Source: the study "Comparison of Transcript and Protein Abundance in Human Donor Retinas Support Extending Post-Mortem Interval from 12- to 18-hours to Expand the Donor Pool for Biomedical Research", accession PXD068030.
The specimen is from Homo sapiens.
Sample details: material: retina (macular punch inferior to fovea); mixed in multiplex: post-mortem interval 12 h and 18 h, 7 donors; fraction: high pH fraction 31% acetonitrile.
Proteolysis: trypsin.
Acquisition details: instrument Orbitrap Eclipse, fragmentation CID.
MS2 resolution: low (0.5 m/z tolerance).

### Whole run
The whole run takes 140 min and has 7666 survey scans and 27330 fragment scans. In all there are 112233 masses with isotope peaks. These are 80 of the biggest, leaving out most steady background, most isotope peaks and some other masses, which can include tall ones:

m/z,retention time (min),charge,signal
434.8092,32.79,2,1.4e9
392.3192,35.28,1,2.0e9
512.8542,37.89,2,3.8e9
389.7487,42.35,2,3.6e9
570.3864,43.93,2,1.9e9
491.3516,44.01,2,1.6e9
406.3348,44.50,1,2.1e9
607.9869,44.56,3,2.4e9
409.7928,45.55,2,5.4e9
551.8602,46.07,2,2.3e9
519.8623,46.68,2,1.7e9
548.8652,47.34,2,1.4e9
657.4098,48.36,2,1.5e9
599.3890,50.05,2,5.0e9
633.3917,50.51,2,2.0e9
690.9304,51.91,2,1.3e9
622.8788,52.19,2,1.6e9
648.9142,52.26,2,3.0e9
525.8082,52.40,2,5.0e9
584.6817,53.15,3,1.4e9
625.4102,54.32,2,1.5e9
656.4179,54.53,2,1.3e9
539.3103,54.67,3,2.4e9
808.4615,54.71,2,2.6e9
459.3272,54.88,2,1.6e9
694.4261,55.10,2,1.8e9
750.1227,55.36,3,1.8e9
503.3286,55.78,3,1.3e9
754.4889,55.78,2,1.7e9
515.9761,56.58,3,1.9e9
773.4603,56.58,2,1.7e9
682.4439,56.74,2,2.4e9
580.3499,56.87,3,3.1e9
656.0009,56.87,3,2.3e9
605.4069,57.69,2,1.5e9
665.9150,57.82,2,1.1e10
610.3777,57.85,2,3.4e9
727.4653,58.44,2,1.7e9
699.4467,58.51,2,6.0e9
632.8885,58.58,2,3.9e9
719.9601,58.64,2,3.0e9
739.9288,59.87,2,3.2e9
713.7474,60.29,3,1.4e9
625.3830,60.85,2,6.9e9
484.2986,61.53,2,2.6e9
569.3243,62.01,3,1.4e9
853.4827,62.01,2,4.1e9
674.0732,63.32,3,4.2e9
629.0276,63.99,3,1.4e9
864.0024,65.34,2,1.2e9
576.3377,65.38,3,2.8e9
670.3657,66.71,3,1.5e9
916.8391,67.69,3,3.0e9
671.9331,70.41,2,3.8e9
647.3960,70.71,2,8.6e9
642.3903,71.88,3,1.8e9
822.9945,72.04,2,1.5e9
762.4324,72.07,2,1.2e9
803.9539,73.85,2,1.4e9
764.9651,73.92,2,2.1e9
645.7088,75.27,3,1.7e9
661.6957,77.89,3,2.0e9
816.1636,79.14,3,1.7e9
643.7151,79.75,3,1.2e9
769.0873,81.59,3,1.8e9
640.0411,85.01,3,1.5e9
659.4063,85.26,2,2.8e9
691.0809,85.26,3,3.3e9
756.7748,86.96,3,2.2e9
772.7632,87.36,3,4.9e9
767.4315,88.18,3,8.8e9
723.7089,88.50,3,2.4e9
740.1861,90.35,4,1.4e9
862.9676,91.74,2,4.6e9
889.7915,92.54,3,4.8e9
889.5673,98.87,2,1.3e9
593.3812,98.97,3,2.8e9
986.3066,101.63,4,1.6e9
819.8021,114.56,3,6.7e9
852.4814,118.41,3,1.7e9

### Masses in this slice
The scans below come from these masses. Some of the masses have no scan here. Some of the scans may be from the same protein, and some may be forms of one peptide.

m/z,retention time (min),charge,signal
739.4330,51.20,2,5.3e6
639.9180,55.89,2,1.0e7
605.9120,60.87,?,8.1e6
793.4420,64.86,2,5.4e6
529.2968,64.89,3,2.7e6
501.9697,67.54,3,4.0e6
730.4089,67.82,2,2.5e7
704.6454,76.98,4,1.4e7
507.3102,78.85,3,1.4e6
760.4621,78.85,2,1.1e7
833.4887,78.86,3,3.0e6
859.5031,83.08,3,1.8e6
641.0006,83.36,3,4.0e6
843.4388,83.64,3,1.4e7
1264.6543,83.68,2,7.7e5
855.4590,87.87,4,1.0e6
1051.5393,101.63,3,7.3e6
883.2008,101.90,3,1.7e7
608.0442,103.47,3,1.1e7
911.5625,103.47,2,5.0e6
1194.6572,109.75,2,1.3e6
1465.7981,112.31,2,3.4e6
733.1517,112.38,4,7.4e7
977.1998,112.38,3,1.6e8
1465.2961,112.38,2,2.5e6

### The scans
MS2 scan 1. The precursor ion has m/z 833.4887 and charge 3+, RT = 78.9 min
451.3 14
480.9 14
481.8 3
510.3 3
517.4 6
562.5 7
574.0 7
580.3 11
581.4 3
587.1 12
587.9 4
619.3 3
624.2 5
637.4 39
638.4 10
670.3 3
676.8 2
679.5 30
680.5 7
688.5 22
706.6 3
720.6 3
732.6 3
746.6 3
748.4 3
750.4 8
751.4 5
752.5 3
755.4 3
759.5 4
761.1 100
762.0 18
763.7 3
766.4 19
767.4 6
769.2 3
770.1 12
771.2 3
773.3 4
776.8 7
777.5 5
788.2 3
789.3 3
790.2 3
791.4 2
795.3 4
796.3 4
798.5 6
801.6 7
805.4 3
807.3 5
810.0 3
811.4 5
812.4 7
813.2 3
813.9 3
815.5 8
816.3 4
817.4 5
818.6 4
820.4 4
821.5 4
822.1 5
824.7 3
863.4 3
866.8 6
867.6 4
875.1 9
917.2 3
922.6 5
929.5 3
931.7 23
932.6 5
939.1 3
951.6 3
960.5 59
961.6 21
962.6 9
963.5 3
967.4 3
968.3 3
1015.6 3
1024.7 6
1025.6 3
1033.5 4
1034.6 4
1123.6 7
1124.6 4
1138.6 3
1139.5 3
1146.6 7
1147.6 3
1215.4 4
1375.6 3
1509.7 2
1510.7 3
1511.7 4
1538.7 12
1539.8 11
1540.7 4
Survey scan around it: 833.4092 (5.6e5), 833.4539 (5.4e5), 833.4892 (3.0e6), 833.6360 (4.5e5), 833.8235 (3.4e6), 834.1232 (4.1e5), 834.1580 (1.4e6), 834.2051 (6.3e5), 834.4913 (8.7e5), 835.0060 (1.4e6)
Explained peaks:
451.3  y1
480.9  y6^2
580.3  y2
581.4  y2 13C
619.3  y3-H2O
637.4  y3
638.4  y3 13C
679.5  b10-H2O^2
688.5  b10^2
748.4  b4-H2O
750.4  y4
751.4  y4 13C
761.1  b11-H2O^2
766.4  b4
767.4  b4 13C
770.1  b11^2
875.1  b13^2
931.7  b14^2
960.5  y6
961.6  y6 13C
1033.5  b7
1123.6  y7
1124.6  y7 13C
1146.6  b8
1147.6  b8 13C
1375.6  b10
1538.7  b11
1539.8  b11 13C
Possible identities:
#1 [+42.0106]-AGYK[+304.2071]PVAIQTYPILGEK[+304.2071], near certain, 99%
Source protein: U3 small nucleolar RNA-associated protein 15 homolog (UTP15, Q8TED0)

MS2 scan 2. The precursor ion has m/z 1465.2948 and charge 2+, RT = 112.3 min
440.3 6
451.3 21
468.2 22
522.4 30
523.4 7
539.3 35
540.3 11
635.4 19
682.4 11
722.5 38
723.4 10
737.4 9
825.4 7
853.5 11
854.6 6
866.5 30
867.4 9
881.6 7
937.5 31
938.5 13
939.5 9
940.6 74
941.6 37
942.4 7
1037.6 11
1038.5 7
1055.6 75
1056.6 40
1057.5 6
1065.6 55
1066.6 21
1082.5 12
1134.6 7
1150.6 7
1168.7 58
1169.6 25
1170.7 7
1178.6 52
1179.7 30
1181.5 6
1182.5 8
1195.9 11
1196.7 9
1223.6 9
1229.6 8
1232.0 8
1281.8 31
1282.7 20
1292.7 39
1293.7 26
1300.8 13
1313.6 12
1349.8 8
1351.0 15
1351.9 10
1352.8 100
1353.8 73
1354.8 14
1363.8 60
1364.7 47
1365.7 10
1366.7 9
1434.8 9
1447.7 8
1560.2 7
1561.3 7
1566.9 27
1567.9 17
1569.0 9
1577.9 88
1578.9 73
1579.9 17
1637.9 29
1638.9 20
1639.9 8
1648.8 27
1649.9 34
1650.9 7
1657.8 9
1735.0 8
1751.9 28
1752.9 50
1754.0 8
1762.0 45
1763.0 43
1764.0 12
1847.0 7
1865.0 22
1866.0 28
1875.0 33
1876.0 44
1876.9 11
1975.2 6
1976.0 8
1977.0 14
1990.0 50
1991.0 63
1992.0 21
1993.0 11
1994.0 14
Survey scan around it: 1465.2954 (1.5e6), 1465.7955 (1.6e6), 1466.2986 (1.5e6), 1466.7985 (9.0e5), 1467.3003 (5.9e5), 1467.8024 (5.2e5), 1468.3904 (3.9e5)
Explained peaks:
440.3  a1
451.3  y1
468.2  b1
522.4  y2
523.4  y2 13C
539.3  b2
540.3  b2 13C
635.4  y3
722.5  y4
723.4  y4 13C
737.4  b4
853.5  y5
854.6  y5 13C
866.5  b5
867.4  b5 13C
937.5  b6
938.5  b6 13C
940.6  y6
941.6  y6 13C
1037.6  a7 or y7-H2O
1055.6  y7
1056.6  y7 13C
1065.6  b7
1066.6  b7 13C
1168.7  y8
1169.6  y8 13C
1178.6  b8
1179.7  b8 13C
1232.0  y21^2
1281.8  y9
1282.7  y9 13C
1292.7  b9
1293.7  b9 13C
1352.8  y10
1353.8  y10 13C
1363.8  b10
1364.7  b10 13C
1434.8  a11
1566.9  y12
1567.9  y12 13C
1577.9  b12
1578.9  b12 13C
1637.9  y13
1638.9  y13 13C
1648.8  b13
1649.9  b13 13C
1735.0  y14-NH3
1751.9  y14
1762.0  b14
1763.0  b14 13C
1865.0  y15
1866.0  y15 13C
1875.0  b15
1876.0  b15 13C
1975.2  y16-H2O
1976.0  y16-NH3
1990.0  b16
1991.0  b16 13C
Possible identities:
#1 [+304.2071]-YAPTEAQLNAVDALIDSMSLAK[+304.2071], near certain, 99%
Source protein: X-ray repair cross-complementing protein 5 (XRCC5, P13010)

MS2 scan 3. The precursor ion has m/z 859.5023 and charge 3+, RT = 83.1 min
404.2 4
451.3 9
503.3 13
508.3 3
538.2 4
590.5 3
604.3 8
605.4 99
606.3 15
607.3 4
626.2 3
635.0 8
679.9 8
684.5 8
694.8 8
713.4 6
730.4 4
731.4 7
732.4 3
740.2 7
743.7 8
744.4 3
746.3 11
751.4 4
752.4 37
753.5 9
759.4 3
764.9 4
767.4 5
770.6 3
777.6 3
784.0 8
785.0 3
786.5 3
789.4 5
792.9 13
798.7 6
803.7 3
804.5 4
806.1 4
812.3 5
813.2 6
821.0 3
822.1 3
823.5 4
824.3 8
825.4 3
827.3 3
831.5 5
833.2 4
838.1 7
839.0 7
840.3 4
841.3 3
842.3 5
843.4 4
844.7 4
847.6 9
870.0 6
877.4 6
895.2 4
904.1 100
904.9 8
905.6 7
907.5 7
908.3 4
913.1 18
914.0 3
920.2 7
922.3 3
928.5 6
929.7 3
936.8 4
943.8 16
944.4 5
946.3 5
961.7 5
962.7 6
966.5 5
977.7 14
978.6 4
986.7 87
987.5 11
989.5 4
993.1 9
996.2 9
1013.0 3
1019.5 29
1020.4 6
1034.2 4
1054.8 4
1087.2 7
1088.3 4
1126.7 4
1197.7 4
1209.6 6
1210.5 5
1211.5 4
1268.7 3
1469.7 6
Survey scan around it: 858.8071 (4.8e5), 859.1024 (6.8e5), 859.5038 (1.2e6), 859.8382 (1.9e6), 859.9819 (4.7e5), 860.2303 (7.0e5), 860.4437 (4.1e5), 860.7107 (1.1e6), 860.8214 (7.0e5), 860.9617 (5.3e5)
Explained peaks:
404.2  b1
451.3  y1
503.3  b2
508.3  y2
605.4  y3
606.3  y3 13C
635.0  b10^2
713.4  b4
752.4  y4
753.5  y4 13C
847.6  y5-H2O or b14-H2O^2
904.1  b15-H2O^2
913.1  b15^2
928.5  b6
929.7  b6 13C
966.5  y6
977.7  b16-H2O^2
986.7  b16^2
1126.7  b8
1197.7  b9
1209.6  y8
1210.5  y8 13C
1268.7  b10
Possible identities:
#1 [+304.2071]-VVPINTPTAAVDQTLFPGK[+304.2071], near certain, 99%
Source protein: tRNA (34-2'-O)-methyltransferase regulator WDR6 (WDR6, Q9NNW5)

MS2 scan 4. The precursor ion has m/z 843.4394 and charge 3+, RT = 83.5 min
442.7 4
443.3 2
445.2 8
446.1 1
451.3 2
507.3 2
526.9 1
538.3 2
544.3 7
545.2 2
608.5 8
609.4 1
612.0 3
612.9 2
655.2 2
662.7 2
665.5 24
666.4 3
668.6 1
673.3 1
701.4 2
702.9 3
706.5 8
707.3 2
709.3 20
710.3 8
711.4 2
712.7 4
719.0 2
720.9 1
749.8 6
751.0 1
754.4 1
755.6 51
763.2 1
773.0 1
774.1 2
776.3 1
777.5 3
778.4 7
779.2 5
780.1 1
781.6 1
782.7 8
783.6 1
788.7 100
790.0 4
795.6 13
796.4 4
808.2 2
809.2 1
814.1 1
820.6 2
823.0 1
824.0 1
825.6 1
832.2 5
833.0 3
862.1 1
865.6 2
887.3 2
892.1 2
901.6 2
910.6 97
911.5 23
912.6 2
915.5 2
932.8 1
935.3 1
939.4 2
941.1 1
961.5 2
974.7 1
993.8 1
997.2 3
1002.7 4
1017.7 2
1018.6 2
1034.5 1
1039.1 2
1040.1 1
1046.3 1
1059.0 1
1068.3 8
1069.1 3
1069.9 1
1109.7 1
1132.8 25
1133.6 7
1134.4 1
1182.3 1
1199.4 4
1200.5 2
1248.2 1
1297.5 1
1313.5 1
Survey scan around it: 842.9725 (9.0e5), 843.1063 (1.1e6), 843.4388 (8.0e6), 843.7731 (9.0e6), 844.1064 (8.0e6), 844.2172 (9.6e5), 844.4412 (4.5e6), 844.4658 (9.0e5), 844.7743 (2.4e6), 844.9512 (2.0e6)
Explained peaks:
608.5  b5^2
665.5  b6^2
709.3  y6
710.3  y6 13C
795.6  b8^2
910.6  b10^2
939.4  y8
1002.7  b12^2
1068.3  b13^2
1132.8  b14^2
1199.4  y10
1200.5  y10 13C
Possible identities:
#1 [+304.2071]-FK[+304.2071]PAYNPYTEPSMEVF, near certain, 99%
Source protein: Phenylalanine--tRNA ligase alpha subunit (FARSA, Q9Y285)

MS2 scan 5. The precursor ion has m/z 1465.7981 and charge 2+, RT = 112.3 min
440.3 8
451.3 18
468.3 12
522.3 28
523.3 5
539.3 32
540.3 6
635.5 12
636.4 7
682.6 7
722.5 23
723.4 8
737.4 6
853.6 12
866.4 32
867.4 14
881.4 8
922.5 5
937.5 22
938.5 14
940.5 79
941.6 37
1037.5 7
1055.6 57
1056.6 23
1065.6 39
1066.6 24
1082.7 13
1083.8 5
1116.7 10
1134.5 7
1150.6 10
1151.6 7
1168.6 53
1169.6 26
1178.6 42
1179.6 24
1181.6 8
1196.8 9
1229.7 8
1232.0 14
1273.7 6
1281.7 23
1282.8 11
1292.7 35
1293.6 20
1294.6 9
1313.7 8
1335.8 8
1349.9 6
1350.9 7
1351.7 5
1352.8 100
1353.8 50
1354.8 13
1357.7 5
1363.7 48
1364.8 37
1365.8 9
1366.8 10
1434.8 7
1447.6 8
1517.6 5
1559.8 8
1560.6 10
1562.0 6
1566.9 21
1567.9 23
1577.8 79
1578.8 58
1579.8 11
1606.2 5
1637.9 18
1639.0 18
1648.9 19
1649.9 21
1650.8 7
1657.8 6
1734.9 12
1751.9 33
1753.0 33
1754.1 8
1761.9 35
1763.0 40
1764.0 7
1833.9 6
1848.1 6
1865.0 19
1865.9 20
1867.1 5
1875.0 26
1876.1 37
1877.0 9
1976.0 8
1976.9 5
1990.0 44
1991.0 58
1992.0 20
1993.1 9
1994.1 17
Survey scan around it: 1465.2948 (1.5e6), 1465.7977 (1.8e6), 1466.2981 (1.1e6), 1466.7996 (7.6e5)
Explained peaks:
440.3  a1
451.3  y1
468.3  b1
522.3  y2
523.3  y2 13C
539.3  b2
540.3  b2 13C
635.5  y3
636.4  b3
722.5  y4
723.4  y4 13C
737.4  b4
853.6  y5
866.4  b5
867.4  b5 13C
922.5  y6-H2O
937.5  b6
938.5  b6 13C
940.5  y6
941.6  y6 13C
1055.6  y7
1056.6  y7 13C
1065.6  b7
1066.6  b7 13C
1150.6  a8 or y8-H2O
1168.6  y8
1169.6  y8 13C
1178.6  b8
1179.6  b8 13C
1232.0  y21^2
1281.7  y9
1282.8  y9 13C
1292.7  b9
1293.6  b9 13C
1335.8  y10-NH3 or a10
1352.8  y10
1353.8  y10 13C
1363.7  b10
1364.8  b10 13C
1434.8  a11
1559.8  b12-H2O
1566.9  y12
1567.9  y12 13C
1577.8  b12
1578.8  b12 13C
1637.9  y13
1639.0  y13 13C
1648.9  b13
1649.9  b13 13C
1734.9  y14-NH3
1751.9  y14
1753.0  y14 13C
1761.9  b14
1763.0  b14 13C
1848.1  y15-NH3
1865.0  y15
1865.9  y15 13C
1875.0  b15
1876.1  b15 13C
1976.0  y16-NH3
1976.9  y16-NH3 13C
1990.0  b16
1991.0  b16 13C
1993.1  y16
Possible identities:
#1 [+304.2071]-YAPTEAQLNAVDALIDSMSLAK[+304.2071] selected as M+1, near certain, 99%
Source protein: X-ray repair cross-complementing protein 5 (XRCC5, P13010)

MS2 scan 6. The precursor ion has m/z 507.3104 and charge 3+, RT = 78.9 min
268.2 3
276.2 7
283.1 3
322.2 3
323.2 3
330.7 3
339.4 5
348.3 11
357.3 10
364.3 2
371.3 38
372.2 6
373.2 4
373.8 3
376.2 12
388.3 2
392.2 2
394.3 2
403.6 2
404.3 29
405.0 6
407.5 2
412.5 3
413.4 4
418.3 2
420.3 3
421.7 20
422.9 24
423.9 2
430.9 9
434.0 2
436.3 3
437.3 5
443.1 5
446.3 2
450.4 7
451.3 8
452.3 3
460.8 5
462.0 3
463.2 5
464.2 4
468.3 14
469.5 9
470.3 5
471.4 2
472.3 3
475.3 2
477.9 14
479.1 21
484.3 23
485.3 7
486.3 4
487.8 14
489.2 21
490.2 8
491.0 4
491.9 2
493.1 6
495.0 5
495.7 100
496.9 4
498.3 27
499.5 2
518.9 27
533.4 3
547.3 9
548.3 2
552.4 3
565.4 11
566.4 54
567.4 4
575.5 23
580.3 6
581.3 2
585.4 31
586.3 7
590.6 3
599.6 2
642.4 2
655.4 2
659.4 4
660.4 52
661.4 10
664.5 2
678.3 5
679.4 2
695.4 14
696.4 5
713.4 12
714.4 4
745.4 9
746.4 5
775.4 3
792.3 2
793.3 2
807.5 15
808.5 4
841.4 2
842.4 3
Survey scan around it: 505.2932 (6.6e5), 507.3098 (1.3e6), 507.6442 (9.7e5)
Explained peaks:
348.3  y6-H2O^2
357.3  y6^2
371.3  y3
372.2  y3 13C
418.3  b1
421.7  y7-H2O^2
430.9  y7^2
468.3  b5^2
484.3  y4
485.3  y4 13C
487.8  y8^2
518.9  b6^2
547.3  b2
548.3  b2 13C
566.4  b7-H2O^2
575.5  b7^2
585.4  y5
586.3  y5 13C
660.4  b3
661.4  b3 13C
695.4  y6-H2O
713.4  y6
714.4  y6 13C
807.5  b4
808.5  b4 13C
Possible identities:
#1 [+304.2071]-IEIFQTLPVR, near certain, 99%
Source protein: Neural cell adhesion molecule 2 (NCAM2, O15394)

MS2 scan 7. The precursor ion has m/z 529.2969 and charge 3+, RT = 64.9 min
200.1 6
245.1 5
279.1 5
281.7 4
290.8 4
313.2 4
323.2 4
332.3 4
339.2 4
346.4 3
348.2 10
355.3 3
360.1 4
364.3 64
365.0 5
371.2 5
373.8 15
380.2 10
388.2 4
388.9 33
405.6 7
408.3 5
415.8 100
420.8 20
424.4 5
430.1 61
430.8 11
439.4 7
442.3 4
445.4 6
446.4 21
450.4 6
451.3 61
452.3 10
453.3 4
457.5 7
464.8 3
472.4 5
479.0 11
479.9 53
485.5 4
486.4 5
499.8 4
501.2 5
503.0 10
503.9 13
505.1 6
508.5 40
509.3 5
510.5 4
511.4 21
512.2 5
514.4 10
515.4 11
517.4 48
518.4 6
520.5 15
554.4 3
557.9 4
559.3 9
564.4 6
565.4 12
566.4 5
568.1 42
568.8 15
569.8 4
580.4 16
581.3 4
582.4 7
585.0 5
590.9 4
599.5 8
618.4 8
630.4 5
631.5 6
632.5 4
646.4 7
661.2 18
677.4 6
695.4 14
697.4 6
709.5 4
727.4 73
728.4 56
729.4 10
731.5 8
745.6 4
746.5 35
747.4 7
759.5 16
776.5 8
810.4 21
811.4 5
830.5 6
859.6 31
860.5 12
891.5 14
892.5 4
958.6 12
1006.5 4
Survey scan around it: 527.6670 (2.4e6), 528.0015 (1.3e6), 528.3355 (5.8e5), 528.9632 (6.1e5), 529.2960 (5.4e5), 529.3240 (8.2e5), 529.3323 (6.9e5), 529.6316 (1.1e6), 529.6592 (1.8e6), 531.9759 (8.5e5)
Explained peaks:
348.2  y3^2
420.8  y4-H2O^2
430.1  y4^2
446.4  b4^2
451.3  y1
503.9  b5^2
511.4  y5^2
565.4  b2
566.4  b2 13C
568.1  y6^2 or b6^2
580.4  y2
581.3  y2 13C
677.4  y3-H2O
695.4  y3
891.5  b4
892.5  b4 13C
1006.5  b5
Possible identities:
#1 [+304.2071]-FLYYDEK[+304.2071], near certain, 99%
Source protein: Hypoxia-inducible factor 1-alpha inhibitor (HIF1AN, Q9NWT6)

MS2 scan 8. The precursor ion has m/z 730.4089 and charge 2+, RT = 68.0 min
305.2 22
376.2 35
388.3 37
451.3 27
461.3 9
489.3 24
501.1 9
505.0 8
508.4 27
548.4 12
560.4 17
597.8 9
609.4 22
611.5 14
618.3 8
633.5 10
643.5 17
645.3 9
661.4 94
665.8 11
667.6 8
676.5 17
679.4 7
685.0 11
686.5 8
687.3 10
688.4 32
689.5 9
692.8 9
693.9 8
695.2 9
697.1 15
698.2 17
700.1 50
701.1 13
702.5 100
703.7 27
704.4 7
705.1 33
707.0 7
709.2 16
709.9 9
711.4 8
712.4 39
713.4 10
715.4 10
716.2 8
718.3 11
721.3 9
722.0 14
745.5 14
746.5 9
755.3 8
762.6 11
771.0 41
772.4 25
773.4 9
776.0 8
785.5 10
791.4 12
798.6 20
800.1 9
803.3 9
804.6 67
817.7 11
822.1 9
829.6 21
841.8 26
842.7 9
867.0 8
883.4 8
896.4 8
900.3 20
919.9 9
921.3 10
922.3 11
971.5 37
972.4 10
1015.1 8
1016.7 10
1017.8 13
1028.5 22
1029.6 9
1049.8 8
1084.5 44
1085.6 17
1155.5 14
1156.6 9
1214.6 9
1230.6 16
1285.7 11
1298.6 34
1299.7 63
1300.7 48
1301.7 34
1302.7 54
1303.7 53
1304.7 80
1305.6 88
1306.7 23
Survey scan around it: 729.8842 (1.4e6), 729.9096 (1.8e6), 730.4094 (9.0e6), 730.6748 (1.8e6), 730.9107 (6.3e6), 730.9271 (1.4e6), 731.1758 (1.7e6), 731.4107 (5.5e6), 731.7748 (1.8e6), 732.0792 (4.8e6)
Explained peaks:
376.2  b1
461.3  a2
489.3  b2
560.4  b3
618.3  y4
688.4  b4
689.5  b4 13C
715.4  y5
745.5  b5
755.3  y6-NH3
772.4  y6
773.4  y6 13C
883.4  y7-NH3
900.3  y7
971.5  y8
972.4  y8 13C
1028.5  b7
1029.6  b7 13C
1084.5  y9
1085.6  y9 13C
1214.6  b8
1285.7  b9
Possible identities:
#1 [+304.2071]-ALAQGPWWAR, very likely, 90%
Source protein: 1-phosphatidylinositol 4,5-bisphosphate phosphodiesterase delta-1 (PLCD1, P51178)

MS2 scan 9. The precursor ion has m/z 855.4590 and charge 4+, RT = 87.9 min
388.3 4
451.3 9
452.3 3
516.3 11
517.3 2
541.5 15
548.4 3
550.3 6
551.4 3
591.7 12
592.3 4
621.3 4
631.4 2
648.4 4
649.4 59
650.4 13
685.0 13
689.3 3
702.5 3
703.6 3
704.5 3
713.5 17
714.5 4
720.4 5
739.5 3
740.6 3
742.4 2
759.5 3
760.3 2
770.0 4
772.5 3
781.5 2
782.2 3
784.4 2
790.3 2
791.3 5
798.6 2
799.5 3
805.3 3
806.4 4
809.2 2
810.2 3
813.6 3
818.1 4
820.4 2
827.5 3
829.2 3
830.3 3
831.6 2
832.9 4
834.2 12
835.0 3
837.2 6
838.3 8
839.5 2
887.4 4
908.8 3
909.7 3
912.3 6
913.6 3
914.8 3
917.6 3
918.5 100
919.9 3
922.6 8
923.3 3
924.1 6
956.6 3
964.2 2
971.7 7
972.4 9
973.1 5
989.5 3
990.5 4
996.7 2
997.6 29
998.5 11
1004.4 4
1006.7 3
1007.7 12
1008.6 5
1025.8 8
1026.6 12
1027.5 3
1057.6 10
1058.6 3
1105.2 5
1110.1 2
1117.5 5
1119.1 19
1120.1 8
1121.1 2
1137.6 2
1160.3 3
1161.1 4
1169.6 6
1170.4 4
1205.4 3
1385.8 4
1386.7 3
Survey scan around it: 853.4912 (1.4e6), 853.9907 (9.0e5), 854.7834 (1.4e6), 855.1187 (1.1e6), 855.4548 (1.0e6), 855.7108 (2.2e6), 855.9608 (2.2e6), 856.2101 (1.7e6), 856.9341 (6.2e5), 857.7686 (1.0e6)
Explained peaks:
451.3  y1
452.3  y1 13C
541.5  y4^2
649.4  y3
650.4  y3 13C
685.0  y6^2
713.5  y7^2
834.2  y9^2
997.6  b15^2
1119.1  b17^2
Possible identities:
#1 [+304.2071]-DLGVTDVLC[+57.0215]EAC[+57.0215]DQLGWTK[+304.2071]PTK[+304.2071], near certain, 99%
Source protein: Probable ATP-dependent RNA helicase DDX47 (DDX47, Q9H0S4)

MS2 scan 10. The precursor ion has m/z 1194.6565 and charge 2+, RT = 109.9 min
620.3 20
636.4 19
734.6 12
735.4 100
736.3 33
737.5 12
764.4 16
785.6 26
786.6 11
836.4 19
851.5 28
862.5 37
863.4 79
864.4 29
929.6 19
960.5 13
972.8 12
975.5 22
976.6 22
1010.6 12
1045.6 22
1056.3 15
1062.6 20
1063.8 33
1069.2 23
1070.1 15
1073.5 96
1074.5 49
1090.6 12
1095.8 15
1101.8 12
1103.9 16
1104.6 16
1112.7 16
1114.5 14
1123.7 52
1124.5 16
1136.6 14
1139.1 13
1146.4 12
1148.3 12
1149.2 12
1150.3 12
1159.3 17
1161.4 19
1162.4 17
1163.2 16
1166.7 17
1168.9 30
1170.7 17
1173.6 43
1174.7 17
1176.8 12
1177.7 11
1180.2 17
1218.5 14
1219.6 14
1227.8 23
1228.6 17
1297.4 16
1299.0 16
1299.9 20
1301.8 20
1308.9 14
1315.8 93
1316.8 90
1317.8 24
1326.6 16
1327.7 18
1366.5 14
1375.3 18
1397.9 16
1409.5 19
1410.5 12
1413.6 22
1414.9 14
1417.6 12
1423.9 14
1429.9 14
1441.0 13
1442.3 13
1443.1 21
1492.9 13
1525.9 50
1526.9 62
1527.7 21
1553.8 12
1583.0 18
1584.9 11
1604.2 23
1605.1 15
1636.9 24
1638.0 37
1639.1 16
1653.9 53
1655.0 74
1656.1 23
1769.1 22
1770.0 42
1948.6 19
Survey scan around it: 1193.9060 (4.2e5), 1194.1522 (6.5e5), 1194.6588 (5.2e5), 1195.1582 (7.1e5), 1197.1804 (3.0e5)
Explained peaks:
620.3  b3
636.4  y6
735.4  b4
736.3  b4 13C
836.4  y8
863.4  b5
864.4  b5 13C
960.5  b6
1045.6  y10-NH3 or a7
1062.6  y10
1073.5  b7
1074.5  b7 13C
1170.7  b8
1227.8  b9
1228.6  b9 13C
1315.8  y13
1316.8  y13 13C
1326.6  b10
1525.9  y15
1653.9  y16
1769.1  y17
Possible identities:
#1 [+304.2071]-AEDDQPLPGVLLSLSGGLFR, near certain, 99%
Source protein: BOS complex subunit NOMO1 (NOMO1, Q15155) (or a close relative)

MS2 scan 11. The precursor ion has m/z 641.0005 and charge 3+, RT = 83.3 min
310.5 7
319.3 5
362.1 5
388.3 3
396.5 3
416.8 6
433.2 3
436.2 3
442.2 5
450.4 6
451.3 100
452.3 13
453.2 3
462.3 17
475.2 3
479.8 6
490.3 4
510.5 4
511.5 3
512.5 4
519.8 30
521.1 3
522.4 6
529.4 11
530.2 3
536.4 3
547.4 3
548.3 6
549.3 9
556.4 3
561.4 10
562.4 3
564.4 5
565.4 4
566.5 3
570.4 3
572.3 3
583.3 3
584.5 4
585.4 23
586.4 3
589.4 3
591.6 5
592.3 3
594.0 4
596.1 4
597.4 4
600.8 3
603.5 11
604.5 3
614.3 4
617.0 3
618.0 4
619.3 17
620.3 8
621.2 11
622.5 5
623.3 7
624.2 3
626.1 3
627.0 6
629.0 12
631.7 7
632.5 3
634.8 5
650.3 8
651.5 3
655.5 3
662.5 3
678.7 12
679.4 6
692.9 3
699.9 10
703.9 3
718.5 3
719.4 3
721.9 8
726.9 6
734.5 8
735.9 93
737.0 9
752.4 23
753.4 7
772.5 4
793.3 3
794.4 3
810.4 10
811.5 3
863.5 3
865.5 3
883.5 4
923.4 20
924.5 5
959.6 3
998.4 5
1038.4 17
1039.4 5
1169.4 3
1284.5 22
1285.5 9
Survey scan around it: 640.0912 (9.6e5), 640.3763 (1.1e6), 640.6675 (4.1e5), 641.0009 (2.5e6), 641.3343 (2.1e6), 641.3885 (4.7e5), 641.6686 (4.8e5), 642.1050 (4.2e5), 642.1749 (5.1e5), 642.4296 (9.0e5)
Explained peaks:
436.2  b1
451.3  y1
452.3  y1 13C
462.3  b5^2
519.8  b6^2
549.3  b2
585.4  b7^2
619.3  y2-H2O
650.3  b3
734.5  y9-H2O^2 or y3-H2O
735.9  b9^2
752.4  y3
753.4  y3 13C
810.4  b4
811.5  b4 13C
883.5  y4
923.4  b5
924.5  b5 13C
998.4  y5
1038.4  b6
1039.4  b6 13C
1169.4  b7
1284.5  b8
1285.5  b8 13C
Possible identities:
#1 [+304.2071]-MLTC[+57.0215]IDMDWK[+304.2071], near certain, 99%
Source protein: Very-long-chain (3R)-3-hydroxyacyl-CoA dehydratase 3 (HACD3, Q9P035)

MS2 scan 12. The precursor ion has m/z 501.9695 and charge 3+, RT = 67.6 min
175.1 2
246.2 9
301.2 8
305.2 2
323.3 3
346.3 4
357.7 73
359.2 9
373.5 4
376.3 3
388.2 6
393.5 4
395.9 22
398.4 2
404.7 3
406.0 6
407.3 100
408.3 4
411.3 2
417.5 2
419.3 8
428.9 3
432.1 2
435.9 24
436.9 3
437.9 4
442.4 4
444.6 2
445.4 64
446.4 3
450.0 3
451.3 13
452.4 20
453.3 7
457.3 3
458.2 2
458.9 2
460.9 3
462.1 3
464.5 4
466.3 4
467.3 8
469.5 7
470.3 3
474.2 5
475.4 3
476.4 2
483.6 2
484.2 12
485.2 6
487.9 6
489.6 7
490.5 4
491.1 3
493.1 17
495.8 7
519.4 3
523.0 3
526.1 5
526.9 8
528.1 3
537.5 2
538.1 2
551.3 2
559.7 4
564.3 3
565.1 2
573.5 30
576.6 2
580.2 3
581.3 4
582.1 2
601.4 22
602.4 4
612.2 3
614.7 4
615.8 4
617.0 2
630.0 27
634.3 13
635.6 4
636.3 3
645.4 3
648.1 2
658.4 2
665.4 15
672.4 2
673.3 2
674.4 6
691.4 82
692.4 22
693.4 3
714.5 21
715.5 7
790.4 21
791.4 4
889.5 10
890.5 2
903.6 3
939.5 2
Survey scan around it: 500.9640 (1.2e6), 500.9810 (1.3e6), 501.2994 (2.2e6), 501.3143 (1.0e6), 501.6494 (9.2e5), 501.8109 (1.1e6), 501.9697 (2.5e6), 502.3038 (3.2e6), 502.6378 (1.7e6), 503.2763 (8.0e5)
Explained peaks:
175.1  y1
246.2  y2
301.2  b3^2
357.7  b4^2
359.2  y3
376.3  b1
395.9  y7^2
407.3  b5^2
435.9  b6^2
445.4  a2
452.4  y8^2
573.5  b8^2 or a3
601.4  b3
602.4  b3 13C
630.0  b9^2
634.3  y5
665.4  b10^2
691.4  y6
692.4  y6 13C
714.5  b4
715.5  b4 13C
790.4  y7
791.4  y7 13C
903.6  y8
Possible identities:
#1 [+304.2071]-APQLVGQFIAR, near certain, 99%
Source protein: Programmed cell death protein 4 (PDCD4, Q53EL6)

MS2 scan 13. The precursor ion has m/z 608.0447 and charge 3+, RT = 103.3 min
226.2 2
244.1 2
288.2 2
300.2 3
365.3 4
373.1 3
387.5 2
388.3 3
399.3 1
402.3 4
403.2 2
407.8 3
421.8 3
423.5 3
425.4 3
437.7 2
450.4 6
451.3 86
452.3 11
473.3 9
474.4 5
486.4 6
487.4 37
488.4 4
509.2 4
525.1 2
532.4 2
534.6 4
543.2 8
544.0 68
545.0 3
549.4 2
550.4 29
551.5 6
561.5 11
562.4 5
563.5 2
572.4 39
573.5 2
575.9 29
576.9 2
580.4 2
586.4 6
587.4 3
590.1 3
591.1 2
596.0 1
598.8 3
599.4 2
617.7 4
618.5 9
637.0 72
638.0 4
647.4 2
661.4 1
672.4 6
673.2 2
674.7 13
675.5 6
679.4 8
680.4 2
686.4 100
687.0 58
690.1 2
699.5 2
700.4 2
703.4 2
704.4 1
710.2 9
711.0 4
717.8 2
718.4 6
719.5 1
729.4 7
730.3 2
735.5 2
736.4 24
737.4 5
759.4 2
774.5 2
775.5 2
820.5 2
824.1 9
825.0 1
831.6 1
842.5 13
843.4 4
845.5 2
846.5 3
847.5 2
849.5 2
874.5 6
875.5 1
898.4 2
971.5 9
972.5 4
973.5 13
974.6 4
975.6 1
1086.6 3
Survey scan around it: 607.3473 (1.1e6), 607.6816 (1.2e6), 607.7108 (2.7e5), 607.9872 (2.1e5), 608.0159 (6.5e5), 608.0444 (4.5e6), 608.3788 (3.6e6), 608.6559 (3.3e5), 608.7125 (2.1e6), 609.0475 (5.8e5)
Explained peaks:
226.2  y1^2
425.4  y5^2
437.7  b5^2
451.3  y1
452.3  y1 13C
487.4  b6^2
544.0  b7^2
550.4  y2
551.5  y2 13C
572.4  b8^2
618.5  a3
637.0  b9^2
679.4  y3
680.4  y3 13C
686.4  b10^2
718.4  y4-H2O
719.5  y4-H2O 13C
736.4  y4
737.4  y4 13C
874.5  b5
875.5  b5 13C
973.5  b6
974.6  b6 13C
1086.6  b7
Possible identities:
#1 [+304.2071]-LDILDVLGEVK[+304.2071], near certain, 99%
Source protein: Adenylosuccinate synthetase isozyme 1 (ADSS1, Q8N142)

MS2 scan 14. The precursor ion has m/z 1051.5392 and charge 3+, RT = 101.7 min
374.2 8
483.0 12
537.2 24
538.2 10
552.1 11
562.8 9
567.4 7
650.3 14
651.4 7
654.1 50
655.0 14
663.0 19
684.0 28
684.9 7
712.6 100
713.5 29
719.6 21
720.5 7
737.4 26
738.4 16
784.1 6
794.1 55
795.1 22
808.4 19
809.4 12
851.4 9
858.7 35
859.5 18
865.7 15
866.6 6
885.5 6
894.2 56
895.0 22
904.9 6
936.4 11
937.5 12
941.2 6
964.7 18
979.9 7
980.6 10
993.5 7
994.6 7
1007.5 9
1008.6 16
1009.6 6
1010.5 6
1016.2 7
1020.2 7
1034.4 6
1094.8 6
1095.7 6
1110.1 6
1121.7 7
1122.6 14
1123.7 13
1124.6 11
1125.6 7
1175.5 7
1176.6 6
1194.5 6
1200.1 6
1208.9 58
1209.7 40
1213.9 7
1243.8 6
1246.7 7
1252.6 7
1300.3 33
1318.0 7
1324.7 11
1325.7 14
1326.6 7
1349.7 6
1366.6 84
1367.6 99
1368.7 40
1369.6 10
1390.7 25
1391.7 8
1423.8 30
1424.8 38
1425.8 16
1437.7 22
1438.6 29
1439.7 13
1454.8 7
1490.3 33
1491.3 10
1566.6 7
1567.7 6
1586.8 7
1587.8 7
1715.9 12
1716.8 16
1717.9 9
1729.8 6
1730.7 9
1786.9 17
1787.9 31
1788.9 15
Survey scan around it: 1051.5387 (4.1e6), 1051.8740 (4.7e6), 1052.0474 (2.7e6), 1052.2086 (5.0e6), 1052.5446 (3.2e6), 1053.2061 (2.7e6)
Explained peaks:
374.2  y3
483.0  b6^2
537.2  y4
538.2  y4 13C
562.8  b7^2
567.4  b2
650.3  y5
651.4  y5 13C
663.0  b9^2
684.0  y12^2
712.6  b10^2
719.6  y13^2
737.4  y6
784.1  y14^2
794.1  b11^2
808.4  y7
809.4  y7 13C
851.4  b5
858.7  b12^2
865.7  y15^2
894.2  b13^2
936.4  y8
964.7  b6
1007.5  y9
1016.2  b15^2
1122.6  y10
1208.9  b19^2
1324.7  b9
1349.7  y12-NH3
1366.6  y12
1423.8  b10
1437.7  y13
1566.6  y14
1567.7  y14 13C
1586.8  b11
1587.8  b11 13C
1715.9  b12
1716.8  b12 13C
1729.8  y15
1730.7  y15 13C
1786.9  b13
Possible identities:
#1 [+304.2071]-YVNLGLC[+57.0215]SLVYEAPFDAQASLYQAR, near certain, 99%
Source protein: Mitochondrial import inner membrane translocase subunit Tim29 (TIMM29, Q9BSF4)

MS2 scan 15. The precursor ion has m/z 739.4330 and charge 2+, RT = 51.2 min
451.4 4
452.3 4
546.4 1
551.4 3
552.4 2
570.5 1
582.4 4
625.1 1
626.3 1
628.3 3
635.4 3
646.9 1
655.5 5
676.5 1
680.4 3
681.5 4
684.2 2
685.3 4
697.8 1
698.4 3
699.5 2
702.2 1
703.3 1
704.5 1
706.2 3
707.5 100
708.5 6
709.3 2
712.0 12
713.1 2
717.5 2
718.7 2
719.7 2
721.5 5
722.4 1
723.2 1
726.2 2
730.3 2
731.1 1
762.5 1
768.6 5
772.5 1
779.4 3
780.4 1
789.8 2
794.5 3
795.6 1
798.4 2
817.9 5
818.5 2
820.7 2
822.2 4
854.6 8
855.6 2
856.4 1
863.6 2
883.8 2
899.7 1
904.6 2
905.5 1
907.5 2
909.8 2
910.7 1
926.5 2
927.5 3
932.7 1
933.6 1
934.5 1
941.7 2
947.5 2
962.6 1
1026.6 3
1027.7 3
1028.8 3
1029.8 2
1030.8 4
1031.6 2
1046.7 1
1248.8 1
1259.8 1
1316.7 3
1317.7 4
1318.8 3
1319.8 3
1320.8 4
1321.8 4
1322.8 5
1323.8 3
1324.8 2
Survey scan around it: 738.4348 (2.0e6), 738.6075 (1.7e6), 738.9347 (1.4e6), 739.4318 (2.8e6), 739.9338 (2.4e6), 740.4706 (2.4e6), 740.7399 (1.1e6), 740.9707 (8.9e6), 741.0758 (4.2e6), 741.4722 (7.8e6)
Explained peaks:
451.4  y1
551.4  b2
680.4  b3
681.5  y3-H2O
779.4  b4
927.5  y5
1026.6  y6
Possible identities:
#1 [+304.2071]-FVEVM[+15.9949]TK[+304.2071], very likely, 90%
Source protein: Syntaxin-3 (STX3, Q13277)

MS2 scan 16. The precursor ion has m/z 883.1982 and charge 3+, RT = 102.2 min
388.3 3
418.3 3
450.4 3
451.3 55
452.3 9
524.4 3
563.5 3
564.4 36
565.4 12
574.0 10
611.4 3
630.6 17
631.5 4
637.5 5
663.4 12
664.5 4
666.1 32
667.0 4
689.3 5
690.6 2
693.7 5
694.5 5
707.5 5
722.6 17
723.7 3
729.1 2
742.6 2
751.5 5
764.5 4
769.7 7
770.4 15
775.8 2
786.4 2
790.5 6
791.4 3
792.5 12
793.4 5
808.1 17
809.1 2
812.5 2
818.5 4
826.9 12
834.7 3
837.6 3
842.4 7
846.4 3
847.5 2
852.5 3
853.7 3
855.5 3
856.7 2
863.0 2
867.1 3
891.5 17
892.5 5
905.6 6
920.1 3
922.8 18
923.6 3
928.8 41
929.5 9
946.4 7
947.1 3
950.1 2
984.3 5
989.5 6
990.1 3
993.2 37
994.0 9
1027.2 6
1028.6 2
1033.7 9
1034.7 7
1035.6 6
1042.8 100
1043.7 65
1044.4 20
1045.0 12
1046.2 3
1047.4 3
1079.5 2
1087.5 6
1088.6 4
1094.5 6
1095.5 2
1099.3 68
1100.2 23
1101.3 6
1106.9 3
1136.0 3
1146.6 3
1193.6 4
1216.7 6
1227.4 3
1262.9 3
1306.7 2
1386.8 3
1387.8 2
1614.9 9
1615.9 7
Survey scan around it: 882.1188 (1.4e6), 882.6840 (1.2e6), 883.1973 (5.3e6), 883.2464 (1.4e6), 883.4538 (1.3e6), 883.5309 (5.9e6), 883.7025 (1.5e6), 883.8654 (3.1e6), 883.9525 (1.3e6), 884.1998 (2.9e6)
Explained peaks:
418.3  b1
451.3  y1
452.3  y1 13C
564.4  y2
565.4  y2 13C
574.0  y7^2
663.4  y3
664.5  y3 13C
790.5  b5
791.4  b5 13C
792.5  y4
793.4  y4 13C
808.1  b13^2
891.5  b6
892.5  b6 13C
905.6  y5
928.8  b15^2
993.2  b16^2
1033.7  y6
1034.7  y6 13C
1042.8  b17^2
1087.5  b8
1088.6  b8 13C
1099.3  b18^2
1146.6  y7
1216.7  b9
1386.8  b11
1387.8  b11 13C
1614.9  b13
1615.9  b13 13C
Possible identities:
#1 [+304.2071]-LGTLTTPVEGLDIQLEVLK[+304.2071], near certain, 99%
Source protein: Apoptosis inhibitor 5 (API5, Q9BZZ5)

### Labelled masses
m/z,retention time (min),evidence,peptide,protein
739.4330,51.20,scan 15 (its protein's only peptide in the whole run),[+304.2071]-FVEVM[+15.9949]TK[+304.2071],STX3 (rests on one peptide)
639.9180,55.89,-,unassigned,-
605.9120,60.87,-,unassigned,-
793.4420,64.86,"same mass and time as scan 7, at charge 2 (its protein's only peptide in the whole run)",[+304.2071]-FLYYDEK[+304.2071],HIF1AN (rests on one peptide)
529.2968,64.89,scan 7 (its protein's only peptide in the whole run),[+304.2071]-FLYYDEK[+304.2071],HIF1AN (rests on one peptide)
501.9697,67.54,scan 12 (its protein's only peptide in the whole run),[+304.2071]-APQLVGQFIAR,PDCD4 (rests on one peptide)
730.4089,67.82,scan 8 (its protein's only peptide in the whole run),[+304.2071]-ALAQGPWWAR,PLCD1 (rests on one peptide)
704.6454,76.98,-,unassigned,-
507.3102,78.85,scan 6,[+304.2071]-IEIFQTLPVR,NCAM2
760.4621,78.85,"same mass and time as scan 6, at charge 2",[+304.2071]-IEIFQTLPVR,NCAM2
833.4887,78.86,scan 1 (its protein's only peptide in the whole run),[+42.0106]-AGYK[+304.2071]PVAIQTYPILGEK[+304.2071],UTP15 (rests on one peptide)
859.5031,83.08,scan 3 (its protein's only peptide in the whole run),[+304.2071]-VVPINTPTAAVDQTLFPGK[+304.2071],WDR6 (rests on one peptide)
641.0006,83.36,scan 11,[+304.2071]-MLTC[+57.0215]IDMDWK[+304.2071],HACD3
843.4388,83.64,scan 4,[+304.2071]-FK[+304.2071]PAYNPYTEPSMEVF,FARSA
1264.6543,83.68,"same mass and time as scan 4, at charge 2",[+304.2071]-FK[+304.2071]PAYNPYTEPSMEVF,FARSA
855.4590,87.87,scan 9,[+304.2071]-DLGVTDVLC[+57.0215]EAC[+57.0215]DQLGWTK[+304.2071]PTK[+304.2071],DDX47
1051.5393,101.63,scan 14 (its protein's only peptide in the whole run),[+304.2071]-YVNLGLC[+57.0215]SLVYEAPFDAQASLYQAR,TIMM29 (rests on one peptide)
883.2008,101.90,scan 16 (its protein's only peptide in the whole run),[+304.2071]-LGTLTTPVEGLDIQLEVLK[+304.2071],API5 (rests on one peptide)
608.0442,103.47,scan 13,[+304.2071]-LDILDVLGEVK[+304.2071],ADSS1
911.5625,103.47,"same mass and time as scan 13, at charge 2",[+304.2071]-LDILDVLGEVK[+304.2071],ADSS1
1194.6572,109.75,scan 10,[+304.2071]-AEDDQPLPGVLLSLSGGLFR,NOMO1 (or a close relative)
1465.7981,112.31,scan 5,[+304.2071]-YAPTEAQLNAVDALIDSMSLAK[+304.2071] selected as M+1,XRCC5
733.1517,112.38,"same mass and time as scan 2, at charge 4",[+304.2071]-YAPTEAQLNAVDALIDSMSLAK[+304.2071],XRCC5
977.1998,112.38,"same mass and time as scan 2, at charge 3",[+304.2071]-YAPTEAQLNAVDALIDSMSLAK[+304.2071],XRCC5
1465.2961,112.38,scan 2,[+304.2071]-YAPTEAQLNAVDALIDSMSLAK[+304.2071],XRCC5